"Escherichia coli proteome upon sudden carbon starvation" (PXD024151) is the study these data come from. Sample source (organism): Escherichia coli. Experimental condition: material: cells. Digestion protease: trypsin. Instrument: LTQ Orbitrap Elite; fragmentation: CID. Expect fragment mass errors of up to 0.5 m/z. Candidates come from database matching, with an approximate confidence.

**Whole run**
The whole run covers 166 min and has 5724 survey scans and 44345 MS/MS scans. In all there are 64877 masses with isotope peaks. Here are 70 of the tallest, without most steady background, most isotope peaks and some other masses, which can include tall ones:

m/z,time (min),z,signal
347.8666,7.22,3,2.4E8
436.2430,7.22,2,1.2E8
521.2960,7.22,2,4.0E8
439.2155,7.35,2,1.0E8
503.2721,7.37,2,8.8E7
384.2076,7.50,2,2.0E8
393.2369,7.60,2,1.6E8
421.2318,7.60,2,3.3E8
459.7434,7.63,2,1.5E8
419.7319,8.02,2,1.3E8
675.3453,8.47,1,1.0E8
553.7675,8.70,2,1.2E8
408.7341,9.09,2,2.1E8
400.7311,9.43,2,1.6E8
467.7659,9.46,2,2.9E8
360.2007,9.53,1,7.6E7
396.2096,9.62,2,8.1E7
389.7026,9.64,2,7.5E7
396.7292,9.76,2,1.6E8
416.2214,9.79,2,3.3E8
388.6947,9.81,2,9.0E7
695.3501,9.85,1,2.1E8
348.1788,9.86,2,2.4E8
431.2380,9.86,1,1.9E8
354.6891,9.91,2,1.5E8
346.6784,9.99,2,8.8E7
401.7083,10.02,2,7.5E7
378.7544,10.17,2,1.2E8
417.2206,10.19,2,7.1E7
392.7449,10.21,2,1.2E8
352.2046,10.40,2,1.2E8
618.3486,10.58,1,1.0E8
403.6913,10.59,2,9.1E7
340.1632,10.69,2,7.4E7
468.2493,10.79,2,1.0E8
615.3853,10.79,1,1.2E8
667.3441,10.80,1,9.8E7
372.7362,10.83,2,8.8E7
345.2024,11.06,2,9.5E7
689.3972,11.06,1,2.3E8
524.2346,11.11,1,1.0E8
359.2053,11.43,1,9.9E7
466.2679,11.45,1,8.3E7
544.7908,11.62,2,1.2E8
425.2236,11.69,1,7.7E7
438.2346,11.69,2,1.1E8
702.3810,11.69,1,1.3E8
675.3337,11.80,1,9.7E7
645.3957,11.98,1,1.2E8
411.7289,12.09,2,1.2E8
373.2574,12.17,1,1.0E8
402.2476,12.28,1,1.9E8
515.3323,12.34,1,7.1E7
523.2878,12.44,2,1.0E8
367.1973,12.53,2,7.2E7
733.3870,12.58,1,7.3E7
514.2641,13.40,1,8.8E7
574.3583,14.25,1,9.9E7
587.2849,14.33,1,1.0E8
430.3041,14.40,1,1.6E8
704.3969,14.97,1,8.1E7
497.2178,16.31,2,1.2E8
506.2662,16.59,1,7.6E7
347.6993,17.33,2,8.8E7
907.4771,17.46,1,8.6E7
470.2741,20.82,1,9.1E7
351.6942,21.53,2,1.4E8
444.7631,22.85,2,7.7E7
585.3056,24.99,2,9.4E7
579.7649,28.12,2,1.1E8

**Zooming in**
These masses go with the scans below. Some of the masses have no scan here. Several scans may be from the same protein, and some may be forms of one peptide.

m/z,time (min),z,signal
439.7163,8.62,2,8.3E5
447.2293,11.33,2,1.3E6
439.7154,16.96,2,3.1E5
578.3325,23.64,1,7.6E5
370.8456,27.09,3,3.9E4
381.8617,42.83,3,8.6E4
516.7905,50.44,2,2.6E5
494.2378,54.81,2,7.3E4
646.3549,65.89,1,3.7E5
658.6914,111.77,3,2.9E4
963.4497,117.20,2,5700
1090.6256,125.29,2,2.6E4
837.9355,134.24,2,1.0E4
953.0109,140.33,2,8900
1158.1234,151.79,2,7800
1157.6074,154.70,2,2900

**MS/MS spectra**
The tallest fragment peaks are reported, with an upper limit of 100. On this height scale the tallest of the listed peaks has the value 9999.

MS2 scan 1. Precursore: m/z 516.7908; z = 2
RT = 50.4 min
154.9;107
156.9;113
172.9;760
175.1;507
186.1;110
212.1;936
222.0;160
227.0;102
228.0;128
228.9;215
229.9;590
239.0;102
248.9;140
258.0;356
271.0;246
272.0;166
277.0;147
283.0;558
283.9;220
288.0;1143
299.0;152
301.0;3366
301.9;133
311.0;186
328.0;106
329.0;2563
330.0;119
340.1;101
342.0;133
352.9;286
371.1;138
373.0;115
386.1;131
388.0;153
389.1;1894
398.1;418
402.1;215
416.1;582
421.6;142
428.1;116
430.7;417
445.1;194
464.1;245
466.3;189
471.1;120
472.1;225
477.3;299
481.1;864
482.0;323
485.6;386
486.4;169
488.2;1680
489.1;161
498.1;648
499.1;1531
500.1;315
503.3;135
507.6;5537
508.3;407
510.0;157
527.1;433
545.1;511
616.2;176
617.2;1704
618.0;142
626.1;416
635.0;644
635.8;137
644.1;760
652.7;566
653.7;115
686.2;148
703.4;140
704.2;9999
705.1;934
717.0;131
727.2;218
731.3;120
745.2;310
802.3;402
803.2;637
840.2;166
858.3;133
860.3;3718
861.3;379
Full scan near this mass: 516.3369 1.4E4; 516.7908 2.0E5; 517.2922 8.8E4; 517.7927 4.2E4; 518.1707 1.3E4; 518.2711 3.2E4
Peptide matches:
1) ATGVSEVTIR, very high
Peaks accounted for: 172.9 -> b2, 175.1 -> y1, 212.1 -> b3-18, 229.9 -> b3, 271.0 -> y2-17, 288.0 -> y2, 301.0 -> a4, 329.0 -> b4, 389.1 -> y3, 398.1 -> b5-18, 402.1 -> y7^2, 416.1 -> b5, 430.7 -> y8^2, 481.1 -> y9^2, 488.2 -> y4, 489.1 -> y4 iso1, 507.6 -> parent-18^2, 527.1 -> b6-18, 545.1 -> b6, 617.2 -> y5, 618.0 -> y5 iso1, 626.1 -> b7-18, 644.1 -> b7, 704.2 -> y6, 705.1 -> y6 iso1, 727.2 -> b8-18, 745.2 -> b8, 803.2 -> y7, 860.3 -> y8, 861.3 -> y8 iso1

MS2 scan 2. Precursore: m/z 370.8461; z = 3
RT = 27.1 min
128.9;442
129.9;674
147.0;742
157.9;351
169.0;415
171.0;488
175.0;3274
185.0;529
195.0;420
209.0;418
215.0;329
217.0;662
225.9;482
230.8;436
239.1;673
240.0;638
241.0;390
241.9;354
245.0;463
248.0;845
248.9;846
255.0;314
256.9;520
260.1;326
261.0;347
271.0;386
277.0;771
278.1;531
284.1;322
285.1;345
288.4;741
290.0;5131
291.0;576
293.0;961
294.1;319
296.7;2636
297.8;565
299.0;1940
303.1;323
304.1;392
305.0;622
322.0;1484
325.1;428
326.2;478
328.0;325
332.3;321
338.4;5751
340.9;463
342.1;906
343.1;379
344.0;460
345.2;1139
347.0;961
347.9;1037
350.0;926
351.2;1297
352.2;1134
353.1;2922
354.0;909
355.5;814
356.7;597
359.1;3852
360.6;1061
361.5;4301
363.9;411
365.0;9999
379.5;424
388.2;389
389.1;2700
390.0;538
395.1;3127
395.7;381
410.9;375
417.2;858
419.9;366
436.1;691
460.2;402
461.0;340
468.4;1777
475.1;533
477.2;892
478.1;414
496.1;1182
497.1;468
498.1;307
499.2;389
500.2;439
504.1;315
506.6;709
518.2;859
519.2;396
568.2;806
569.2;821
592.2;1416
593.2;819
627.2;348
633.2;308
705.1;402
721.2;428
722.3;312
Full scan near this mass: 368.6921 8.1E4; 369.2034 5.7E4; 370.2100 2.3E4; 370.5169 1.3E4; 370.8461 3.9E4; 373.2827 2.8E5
Peptide matches:
1) GKYEDEVDR, moderate
Peaks accounted for: 175.0 -> y1, 290.0 -> y2, 361.5 -> b6^2, 365.0 -> parent-18^3, 389.1 -> y3, 390.0 -> y3 iso1, 518.2 -> y4, 519.2 -> y4 iso1, 633.2 -> y5

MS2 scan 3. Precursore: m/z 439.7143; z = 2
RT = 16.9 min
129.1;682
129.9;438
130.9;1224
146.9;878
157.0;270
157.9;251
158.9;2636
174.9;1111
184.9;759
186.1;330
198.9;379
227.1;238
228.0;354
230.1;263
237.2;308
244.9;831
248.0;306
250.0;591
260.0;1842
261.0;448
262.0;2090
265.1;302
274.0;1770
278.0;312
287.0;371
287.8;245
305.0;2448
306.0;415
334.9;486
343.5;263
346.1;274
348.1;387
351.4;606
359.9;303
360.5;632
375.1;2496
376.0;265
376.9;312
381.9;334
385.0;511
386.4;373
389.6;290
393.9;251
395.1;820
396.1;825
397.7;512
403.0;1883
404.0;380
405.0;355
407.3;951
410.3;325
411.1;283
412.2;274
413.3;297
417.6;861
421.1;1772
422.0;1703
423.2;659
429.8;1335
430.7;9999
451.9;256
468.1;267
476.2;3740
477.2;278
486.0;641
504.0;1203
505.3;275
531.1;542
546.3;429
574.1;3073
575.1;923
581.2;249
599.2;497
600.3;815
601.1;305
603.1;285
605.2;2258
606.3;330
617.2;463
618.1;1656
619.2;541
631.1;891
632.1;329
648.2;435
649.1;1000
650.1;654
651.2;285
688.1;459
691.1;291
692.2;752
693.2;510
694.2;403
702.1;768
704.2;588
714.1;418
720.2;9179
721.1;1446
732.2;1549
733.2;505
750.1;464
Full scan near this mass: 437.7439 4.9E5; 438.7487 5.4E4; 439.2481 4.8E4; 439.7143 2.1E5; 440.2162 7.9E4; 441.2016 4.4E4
Peptide matches:
1) SADETLSR, very high
Peaks accounted for: 130.9 -> a2, 157.0 -> y1-18, 158.9 -> b2, 174.9 -> y1, 262.0 -> y2, 274.0 -> b3, 375.1 -> y3, 376.0 -> y3 iso1, 385.0 -> b4-18, 396.1 -> y7^2, 403.0 -> b4, 404.0 -> b4 iso1, 430.7 -> parent-18^2, 476.2 -> y4, 477.2 -> y4 iso1, 486.0 -> b5-18, 504.0 -> b5, 599.2 -> b6-18, 605.2 -> y5, 606.3 -> y5 iso1, 617.2 -> b6, 704.2 -> b7, 720.2 -> y6, 721.1 -> y6 iso1

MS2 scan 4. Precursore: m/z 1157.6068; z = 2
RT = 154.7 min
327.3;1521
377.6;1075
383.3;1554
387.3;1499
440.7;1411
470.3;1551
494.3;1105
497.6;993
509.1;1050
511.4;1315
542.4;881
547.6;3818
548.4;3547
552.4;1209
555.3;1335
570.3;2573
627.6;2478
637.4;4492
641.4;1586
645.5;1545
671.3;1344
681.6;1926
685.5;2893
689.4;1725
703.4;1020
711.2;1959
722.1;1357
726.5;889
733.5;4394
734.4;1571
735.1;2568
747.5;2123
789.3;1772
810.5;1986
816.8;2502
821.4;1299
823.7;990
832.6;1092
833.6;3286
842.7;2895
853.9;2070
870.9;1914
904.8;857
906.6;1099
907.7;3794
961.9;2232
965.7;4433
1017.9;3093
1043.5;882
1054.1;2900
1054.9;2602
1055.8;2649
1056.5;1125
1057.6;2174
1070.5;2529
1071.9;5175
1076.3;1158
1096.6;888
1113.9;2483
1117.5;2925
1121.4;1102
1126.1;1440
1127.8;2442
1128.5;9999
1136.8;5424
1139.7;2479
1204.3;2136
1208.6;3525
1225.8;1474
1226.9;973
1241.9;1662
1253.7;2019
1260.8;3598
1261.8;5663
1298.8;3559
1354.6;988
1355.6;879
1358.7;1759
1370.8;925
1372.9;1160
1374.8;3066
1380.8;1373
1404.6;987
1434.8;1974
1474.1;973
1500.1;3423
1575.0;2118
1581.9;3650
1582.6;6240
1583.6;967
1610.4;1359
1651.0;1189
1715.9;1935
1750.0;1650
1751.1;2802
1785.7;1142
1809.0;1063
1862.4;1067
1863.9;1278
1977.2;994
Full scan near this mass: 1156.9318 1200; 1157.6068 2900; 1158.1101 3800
Peptide matches:
1) (pyro)-QQTILQM(ox)VIDQGQVSVTDLAK, high
Peaks accounted for: 547.6 -> y5, 733.5 -> y7, 734.4 -> y7 iso1, 832.6 -> y8, 842.7 -> b7, 1017.9 -> y10, 1127.8 -> y11-18, 1260.8 -> y12, 1354.6 -> b12, 1355.6 -> b12 iso1, 1581.9 -> b14, 1651.0 -> b15-18, 1750.0 -> b16-18, 1751.1 -> b16-17

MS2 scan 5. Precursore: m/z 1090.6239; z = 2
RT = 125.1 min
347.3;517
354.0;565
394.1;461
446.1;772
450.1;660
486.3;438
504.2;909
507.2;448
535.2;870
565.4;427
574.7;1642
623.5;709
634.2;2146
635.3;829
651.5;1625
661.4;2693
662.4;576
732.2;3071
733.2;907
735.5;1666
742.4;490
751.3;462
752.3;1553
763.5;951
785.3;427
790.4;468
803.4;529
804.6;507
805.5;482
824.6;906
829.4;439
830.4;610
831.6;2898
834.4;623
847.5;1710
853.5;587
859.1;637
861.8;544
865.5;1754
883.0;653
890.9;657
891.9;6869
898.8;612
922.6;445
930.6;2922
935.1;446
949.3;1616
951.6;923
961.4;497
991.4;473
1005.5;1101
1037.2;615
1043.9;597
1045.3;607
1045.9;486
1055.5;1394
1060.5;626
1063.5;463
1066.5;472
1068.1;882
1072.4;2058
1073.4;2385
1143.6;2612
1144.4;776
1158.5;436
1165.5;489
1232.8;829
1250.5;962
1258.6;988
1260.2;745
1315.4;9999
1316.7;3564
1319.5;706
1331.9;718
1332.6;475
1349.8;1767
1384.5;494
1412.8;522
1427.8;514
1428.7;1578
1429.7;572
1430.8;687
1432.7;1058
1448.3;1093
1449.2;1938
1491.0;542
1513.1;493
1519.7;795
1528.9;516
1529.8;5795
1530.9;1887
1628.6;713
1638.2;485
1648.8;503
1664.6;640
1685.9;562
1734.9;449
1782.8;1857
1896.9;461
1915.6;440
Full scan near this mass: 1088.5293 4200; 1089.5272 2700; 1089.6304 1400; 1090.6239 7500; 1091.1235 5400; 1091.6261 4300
Peptide matches:
1) AVINPGVTIGDNVVVASGAVVTK, very high
Peaks accounted for: 347.3 -> y3, 446.1 -> y4, 535.2 -> b6-17, 623.5 -> a7, 634.2 -> b7-17, 635.3 -> b7-17 iso1, 651.5 -> b7, 661.4 -> y7, 662.4 -> y7 iso1, 732.2 -> y8, 733.2 -> y8 iso1, 735.5 -> b8-17, 752.3 -> b8, 831.6 -> y9, 847.5 -> b9-18, 865.5 -> b9, 891.9 -> y19^2, 922.6 -> b10, 930.6 -> y10, 949.3 -> y20^2, 1005.5 -> y21^2, 1055.5 -> y22^2, 1143.6 -> y12, 1144.4 -> y12 iso1, 1232.8 -> b13-18, 1250.5 -> b13, 1258.6 -> y13, 1315.4 -> y14, 1331.9 -> b14-18, 1349.8 -> b14, 1428.7 -> y15, 1429.7 -> y15 iso1, 1430.8 -> b15-18, 1519.7 -> b16, 1529.8 -> y16, 1530.9 -> y16 iso1, 1685.9 -> y18, 1734.9 -> b19, 1782.8 -> y19

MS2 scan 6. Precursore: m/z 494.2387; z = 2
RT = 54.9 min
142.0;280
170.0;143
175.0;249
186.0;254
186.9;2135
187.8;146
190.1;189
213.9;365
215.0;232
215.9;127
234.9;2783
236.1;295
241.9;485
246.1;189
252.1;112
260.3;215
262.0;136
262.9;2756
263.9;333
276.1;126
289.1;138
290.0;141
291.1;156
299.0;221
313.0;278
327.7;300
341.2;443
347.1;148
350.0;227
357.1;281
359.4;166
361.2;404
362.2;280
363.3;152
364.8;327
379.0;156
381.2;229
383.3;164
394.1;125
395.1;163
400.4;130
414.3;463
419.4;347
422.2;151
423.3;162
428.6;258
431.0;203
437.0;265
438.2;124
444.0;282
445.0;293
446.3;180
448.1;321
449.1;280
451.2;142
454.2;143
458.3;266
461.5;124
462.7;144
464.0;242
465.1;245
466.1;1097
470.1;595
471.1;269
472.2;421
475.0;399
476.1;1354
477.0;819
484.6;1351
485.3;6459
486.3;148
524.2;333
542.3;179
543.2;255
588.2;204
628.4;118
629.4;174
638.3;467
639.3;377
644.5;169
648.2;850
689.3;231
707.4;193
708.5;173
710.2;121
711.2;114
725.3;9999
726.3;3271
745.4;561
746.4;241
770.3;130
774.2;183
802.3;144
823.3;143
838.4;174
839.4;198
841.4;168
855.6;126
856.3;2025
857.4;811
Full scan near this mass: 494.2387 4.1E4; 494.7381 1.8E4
Peptide matches:
1) MMSNYTLK, very high
Peaks accounted for: 234.9 -> a2, 260.3 -> y2, 262.9 -> b2, 350.0 -> b3, 361.2 -> y3, 464.0 -> b4, 485.3 -> parent-18^2, 524.2 -> y4, 638.3 -> y5, 725.3 -> y6, 726.3 -> y6 iso1, 856.3 -> y7, 857.4 -> y7 iso1

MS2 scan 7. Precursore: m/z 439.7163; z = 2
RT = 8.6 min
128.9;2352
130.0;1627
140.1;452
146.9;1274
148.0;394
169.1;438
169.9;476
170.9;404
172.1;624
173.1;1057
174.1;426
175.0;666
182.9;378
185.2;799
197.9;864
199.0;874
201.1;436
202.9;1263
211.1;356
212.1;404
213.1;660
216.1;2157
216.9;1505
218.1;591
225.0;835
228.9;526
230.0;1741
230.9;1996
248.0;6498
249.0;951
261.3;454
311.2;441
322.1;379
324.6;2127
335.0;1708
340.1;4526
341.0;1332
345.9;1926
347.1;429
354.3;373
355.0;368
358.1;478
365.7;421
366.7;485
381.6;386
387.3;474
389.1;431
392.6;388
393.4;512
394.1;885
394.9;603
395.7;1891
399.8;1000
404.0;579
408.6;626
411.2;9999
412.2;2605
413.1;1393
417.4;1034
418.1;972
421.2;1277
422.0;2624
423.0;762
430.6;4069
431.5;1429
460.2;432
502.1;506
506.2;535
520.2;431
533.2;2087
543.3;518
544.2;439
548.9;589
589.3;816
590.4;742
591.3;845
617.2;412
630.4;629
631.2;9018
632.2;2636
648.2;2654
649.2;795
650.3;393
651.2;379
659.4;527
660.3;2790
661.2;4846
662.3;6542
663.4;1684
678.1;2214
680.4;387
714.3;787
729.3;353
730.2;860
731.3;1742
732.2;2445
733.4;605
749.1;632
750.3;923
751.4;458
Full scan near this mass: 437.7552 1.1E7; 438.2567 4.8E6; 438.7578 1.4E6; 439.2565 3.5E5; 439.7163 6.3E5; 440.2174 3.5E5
Peptide matches:
1) TEDRETK, very high
Peaks accounted for: 146.9 -> y1, 202.9 -> a2, 230.9 -> b2, 248.0 -> y2, 324.6 -> y5^2, 345.9 -> b3, 430.6 -> parent-18^2, 502.1 -> b4, 533.2 -> y4, 631.2 -> b5, 632.2 -> b5 iso1, 648.2 -> y5, 649.2 -> y5 iso1, 732.2 -> b6, 733.4 -> b6 iso1

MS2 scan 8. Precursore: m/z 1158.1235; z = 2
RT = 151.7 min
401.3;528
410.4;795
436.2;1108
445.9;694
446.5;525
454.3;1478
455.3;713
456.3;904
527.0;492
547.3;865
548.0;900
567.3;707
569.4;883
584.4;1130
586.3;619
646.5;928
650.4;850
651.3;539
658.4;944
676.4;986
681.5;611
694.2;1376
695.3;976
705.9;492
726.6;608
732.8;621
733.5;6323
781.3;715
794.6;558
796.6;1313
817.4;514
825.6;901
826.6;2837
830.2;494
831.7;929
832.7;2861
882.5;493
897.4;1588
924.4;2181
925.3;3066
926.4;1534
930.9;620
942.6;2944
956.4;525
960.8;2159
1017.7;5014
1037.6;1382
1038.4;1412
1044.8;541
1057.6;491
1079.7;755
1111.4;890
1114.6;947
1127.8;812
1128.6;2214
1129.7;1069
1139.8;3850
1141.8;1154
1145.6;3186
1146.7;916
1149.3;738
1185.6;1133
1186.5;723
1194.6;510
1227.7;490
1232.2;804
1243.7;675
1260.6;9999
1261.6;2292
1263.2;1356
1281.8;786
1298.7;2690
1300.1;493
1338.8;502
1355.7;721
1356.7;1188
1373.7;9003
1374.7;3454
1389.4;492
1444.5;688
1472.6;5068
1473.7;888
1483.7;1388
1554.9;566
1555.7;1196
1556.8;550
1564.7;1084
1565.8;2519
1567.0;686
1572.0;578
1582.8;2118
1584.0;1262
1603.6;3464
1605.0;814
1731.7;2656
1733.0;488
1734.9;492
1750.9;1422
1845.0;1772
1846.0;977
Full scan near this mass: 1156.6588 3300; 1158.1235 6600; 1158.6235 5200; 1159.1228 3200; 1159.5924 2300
Compared with scan 4, the neutral mass is about 1.03 Da heavier. Shared peaks include that scan's y5, y7, y8, y10 and y12.
Peptide matches:
1) QQTILQMVIDQGQVSVTDLAK, very high
Peaks accounted for: 446.5 -> y4, 454.3 -> b4-17, 547.3 -> y5, 567.3 -> b5-17, 584.4 -> b5, 646.5 -> y6, 733.5 -> y7, 825.6 -> b7-18, 826.6 -> b7-17, 832.7 -> y8, 924.4 -> b8-18, 942.6 -> b8, 960.8 -> y9, 1017.7 -> y10, 1037.6 -> b9-18, 1038.4 -> b9-17, 1128.6 -> y11-17, 1129.7 -> y11-17 iso1, 1145.6 -> y11, 1146.7 -> y11 iso1, 1149.3 -> parent-18^2, 1243.7 -> y12-17, 1260.6 -> y12, 1261.6 -> y12 iso1, 1281.8 -> b11-17, 1298.7 -> b11, 1338.8 -> b12-17, 1356.7 -> y13-17, 1373.7 -> y13, 1374.7 -> y13 iso1, 1472.6 -> y14, 1473.7 -> y14 iso1, 1483.7 -> b13, 1554.9 -> a14, 1564.7 -> b14-18, 1565.8 -> b14-17, 1582.8 -> b14, 1584.0 -> b14 iso1, 1603.6 -> y15, 1731.7 -> y16, 1750.9 -> b16-18, 1845.0 -> y17, 1846.0 -> y17 iso1

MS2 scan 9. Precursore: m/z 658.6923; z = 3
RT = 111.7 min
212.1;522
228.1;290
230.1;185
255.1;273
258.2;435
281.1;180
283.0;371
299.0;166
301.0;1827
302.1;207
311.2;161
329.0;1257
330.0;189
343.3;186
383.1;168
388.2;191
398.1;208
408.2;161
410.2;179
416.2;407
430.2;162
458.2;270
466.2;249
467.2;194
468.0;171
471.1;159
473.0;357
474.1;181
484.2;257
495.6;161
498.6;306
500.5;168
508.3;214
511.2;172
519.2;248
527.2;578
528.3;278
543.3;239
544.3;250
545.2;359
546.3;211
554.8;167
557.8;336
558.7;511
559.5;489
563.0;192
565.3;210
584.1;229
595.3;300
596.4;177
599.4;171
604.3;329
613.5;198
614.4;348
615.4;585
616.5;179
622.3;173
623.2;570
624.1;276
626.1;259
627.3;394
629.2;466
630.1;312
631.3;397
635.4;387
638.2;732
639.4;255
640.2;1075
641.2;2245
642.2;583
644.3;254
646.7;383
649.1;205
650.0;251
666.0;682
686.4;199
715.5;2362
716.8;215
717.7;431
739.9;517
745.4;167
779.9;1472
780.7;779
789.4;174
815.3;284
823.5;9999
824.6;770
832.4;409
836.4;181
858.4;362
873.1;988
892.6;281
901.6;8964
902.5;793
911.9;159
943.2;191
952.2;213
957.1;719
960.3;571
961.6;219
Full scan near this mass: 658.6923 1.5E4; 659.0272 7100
Relative to scan 1, the neutral mass is about 941.49 Da heavier. Shared peaks include that scan's b4, b5, b6 and b7. Shifted by that mass, divided by the ion's charge: that scan's y7^2 to 873.1 (y15^2 here), y8^2 to 901.6 (y16^2 here).
Peptide matches:
1) ATGVSEVTIRQDLNTLEK, very high
Peaks accounted for: 301.0 -> a4, 329.0 -> b4, 416.2 -> b5, 545.2 -> b6, 604.3 -> y5, 644.3 -> b7, 715.5 -> y12^2, 779.9 -> y13^2, 823.5 -> y14^2, 832.4 -> y7, 858.4 -> b9, 873.1 -> y15^2, 901.6 -> y16^2

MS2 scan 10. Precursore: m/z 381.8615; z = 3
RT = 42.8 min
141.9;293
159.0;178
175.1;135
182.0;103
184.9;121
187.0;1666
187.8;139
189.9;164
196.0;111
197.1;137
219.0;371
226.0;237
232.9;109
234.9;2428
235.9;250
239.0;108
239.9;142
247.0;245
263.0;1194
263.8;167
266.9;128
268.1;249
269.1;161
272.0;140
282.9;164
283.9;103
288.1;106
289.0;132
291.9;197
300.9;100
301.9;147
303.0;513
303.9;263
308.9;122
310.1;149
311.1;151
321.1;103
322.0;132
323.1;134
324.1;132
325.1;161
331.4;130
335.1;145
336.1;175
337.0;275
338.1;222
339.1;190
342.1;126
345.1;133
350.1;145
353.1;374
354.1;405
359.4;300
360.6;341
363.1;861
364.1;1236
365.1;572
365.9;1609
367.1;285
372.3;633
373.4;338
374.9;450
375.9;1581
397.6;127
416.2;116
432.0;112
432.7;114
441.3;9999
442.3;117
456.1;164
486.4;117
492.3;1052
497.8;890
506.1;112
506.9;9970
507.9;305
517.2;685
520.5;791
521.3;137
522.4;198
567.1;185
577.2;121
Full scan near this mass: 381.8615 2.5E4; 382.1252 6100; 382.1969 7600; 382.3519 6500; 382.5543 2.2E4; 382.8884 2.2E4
Peptide matches:
1) MMSNYTLKR, very high
Peaks accounted for: 234.9 -> a2, 263.0 -> b2, 303.0 -> y2, 375.9 -> parent-18^3, 441.3 -> y7^2, 497.8 -> y8-18^2, 506.9 -> y8^2, 517.2 -> y4

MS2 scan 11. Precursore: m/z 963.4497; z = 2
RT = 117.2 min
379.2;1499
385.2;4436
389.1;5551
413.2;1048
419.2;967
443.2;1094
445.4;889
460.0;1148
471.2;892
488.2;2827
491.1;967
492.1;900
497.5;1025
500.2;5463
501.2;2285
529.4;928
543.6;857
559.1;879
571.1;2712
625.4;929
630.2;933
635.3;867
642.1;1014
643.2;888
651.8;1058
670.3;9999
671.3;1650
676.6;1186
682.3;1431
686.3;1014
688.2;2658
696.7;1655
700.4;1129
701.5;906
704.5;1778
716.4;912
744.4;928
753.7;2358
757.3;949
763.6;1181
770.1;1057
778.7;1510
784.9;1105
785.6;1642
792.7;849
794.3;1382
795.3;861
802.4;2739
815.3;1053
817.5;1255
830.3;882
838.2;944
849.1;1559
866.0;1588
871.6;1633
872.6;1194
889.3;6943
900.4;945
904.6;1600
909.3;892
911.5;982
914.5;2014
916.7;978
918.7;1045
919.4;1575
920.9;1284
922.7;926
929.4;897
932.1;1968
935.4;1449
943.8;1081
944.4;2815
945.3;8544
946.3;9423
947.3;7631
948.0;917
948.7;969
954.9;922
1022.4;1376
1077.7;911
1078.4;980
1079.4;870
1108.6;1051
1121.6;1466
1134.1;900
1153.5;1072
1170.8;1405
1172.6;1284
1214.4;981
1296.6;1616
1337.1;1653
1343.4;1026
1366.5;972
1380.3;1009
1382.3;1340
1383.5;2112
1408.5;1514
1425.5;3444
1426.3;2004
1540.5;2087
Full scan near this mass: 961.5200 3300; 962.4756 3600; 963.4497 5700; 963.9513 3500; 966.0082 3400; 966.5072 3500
Peptide matches:
1) ATEQLSSMEMM(ox)AVDPLR selected as M+1, high
Peaks accounted for: 385.2 -> y3, 500.2 -> y4, 501.2 -> y4 iso1, 630.2 -> b6, 670.3 -> y6, 671.3 -> y6 iso1, 817.5 -> y7, 830.3 -> b8-18, 1408.5 -> b13-17, 1425.5 -> b13, 1426.3 -> b13 iso1, 1540.5 -> b14

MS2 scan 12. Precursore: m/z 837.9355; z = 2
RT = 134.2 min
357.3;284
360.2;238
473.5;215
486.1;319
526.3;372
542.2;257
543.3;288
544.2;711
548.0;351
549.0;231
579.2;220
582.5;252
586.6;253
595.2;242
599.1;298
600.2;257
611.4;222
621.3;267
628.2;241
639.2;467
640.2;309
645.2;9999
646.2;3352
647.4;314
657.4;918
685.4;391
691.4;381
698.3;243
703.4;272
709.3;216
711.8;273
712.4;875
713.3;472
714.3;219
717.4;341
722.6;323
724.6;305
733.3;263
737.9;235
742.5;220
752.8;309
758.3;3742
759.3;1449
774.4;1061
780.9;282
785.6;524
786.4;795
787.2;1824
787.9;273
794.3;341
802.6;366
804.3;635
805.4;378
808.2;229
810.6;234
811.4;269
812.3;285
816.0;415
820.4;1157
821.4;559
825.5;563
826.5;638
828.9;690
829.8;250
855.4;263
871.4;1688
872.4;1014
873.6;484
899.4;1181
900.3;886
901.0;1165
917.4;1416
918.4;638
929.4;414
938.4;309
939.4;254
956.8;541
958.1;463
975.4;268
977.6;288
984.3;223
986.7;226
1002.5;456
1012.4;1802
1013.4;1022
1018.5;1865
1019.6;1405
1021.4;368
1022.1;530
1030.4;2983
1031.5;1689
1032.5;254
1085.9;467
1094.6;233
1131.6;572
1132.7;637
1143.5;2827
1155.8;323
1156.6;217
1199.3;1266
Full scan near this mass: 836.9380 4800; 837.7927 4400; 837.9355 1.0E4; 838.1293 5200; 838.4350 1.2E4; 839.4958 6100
Peptide matches:
1) TPDTELFLLPGMANR, very high
Peaks accounted for: 360.2 -> y3, 544.2 -> b5, 628.2 -> y6-17, 639.2 -> b6-18, 645.2 -> y6, 646.2 -> y6 iso1, 657.4 -> b6, 758.3 -> y7, 759.3 -> y7 iso1, 786.4 -> b7-18, 787.2 -> y14^2 or b7-17, 804.3 -> b7, 805.4 -> b7 iso1, 871.4 -> y8, 872.4 -> y8 iso1, 899.4 -> b8-18, 917.4 -> b8, 918.4 -> b8 iso1, 1012.4 -> b9-18, 1013.4 -> b9-18 iso1, 1018.5 -> y9, 1019.6 -> y9 iso1, 1030.4 -> b9, 1031.5 -> b9 iso1, 1131.6 -> y10

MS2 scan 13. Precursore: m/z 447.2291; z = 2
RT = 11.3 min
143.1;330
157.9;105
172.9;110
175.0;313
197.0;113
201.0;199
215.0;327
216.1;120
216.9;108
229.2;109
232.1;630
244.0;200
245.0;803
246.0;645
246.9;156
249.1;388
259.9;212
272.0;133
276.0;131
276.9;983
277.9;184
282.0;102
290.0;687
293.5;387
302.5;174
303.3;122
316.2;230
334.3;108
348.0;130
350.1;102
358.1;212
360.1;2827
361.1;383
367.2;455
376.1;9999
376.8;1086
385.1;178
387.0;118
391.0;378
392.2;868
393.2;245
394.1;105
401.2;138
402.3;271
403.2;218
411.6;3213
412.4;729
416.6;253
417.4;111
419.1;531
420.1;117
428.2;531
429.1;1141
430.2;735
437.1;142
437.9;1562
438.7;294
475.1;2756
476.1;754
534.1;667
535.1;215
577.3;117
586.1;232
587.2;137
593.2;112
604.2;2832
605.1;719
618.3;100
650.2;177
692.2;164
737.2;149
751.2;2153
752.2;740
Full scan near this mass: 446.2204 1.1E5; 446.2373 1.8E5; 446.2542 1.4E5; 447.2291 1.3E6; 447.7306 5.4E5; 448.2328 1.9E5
Peptide matches:
1) AAFEDKGR, very high
Peaks accounted for: 143.1 -> b2, 175.0 -> y1, 215.0 -> y2-17, 232.1 -> y2, 290.0 -> b3, 360.1 -> y3, 361.1 -> y3 iso1, 376.1 -> y6^2, 411.6 -> y7^2, 419.1 -> b4, 420.1 -> b4 iso1, 437.9 -> parent-18^2, 475.1 -> y4, 476.1 -> y4 iso1, 534.1 -> b5, 535.1 -> b5 iso1, 586.1 -> y5-18, 604.2 -> y5, 605.1 -> y5 iso1, 751.2 -> y6, 752.2 -> y6 iso1

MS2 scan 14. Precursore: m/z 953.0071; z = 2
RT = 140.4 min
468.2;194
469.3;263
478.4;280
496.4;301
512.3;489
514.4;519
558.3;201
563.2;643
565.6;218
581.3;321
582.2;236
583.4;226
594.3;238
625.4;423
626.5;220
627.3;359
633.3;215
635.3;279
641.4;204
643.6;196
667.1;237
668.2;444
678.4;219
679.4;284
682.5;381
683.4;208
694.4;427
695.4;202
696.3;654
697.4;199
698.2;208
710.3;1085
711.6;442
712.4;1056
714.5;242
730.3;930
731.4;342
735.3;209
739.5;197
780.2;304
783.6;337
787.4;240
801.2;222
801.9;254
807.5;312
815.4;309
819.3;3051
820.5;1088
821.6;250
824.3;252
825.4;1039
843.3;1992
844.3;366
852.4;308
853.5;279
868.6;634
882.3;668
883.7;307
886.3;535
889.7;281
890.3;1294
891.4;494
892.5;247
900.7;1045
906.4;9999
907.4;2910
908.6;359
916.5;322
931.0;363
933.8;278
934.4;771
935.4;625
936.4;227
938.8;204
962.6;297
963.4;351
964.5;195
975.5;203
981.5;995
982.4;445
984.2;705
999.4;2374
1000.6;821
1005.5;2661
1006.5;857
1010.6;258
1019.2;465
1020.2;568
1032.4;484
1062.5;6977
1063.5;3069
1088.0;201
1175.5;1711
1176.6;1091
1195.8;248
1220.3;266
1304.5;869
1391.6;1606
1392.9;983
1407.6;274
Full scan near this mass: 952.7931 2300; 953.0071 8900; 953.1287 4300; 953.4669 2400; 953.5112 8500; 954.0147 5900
Peptide matches:
1) LAESLSEIGVPVFMADVK, high
Peaks accounted for: 563.2 -> y5, 710.3 -> y6, 730.3 -> b7, 731.4 -> b7 iso1, 815.4 -> a8, 825.4 -> b8-18, 843.3 -> b8, 844.3 -> b8 iso1, 882.3 -> b9-18, 906.4 -> y8, 907.4 -> y8 iso1, 981.5 -> b10-18, 982.4 -> b10-18 iso1, 999.4 -> b10, 1005.5 -> y9, 1006.5 -> y9 iso1, 1062.5 -> y10, 1063.5 -> y10 iso1, 1175.5 -> y11, 1176.6 -> y11 iso1, 1304.5 -> y12, 1391.6 -> y13

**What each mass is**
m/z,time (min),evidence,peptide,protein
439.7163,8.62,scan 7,TEDRETK,yhbY
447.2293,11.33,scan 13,AAFEDKGR,glk
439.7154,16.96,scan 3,SADETLSR,maa
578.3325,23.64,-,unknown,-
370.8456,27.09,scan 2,GKYEDEVDR (uncertain),"yjgR, if the peptide is right"
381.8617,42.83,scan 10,MMSNYTLKR,yciT
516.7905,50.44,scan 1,ATGVSEVTIR,yciT
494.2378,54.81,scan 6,MMSNYTLK,yciT
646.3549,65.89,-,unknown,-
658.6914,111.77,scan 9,ATGVSEVTIRQDLNTLEK,yciT
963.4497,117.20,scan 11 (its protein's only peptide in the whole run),ATEQLSSMEMM(ox)AVDPLR selected as M+1,mlaE (rests on one peptide)
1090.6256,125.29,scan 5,AVINPGVTIGDNVVVASGAVVTK,maa
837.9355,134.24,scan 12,TPDTELFLLPGMANR,yjgR
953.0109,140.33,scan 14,LAESLSEIGVPVFMADVK,yjgR
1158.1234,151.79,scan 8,QQTILQMVIDQGQVSVTDLAK,yciT
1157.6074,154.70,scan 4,(pyro)-QQTILQM(ox)VIDQGQVSVTDLAK,yciT

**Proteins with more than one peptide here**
- Scans 1, 4, 6, 8, 9 and 10: 5 peptides of Uncharacterized HTH-type transcriptional regulator YciT (yciT, P76034). These scans cover residues 5-43 and 66-74 of its 249 residues.
- Scans 3 and 5: 2 peptides of Maltose O-acetyltransferase (maa, P77791). These scans cover residues 16-23 and 142-164 of its 183 residues.
- Scans 12 and 14: 2 peptides of Uncharacterized protein YjgR (yjgR, P39342). These scans cover residues 10-24 and 43-60 of its 500 residues. Scan 2 may belong here too.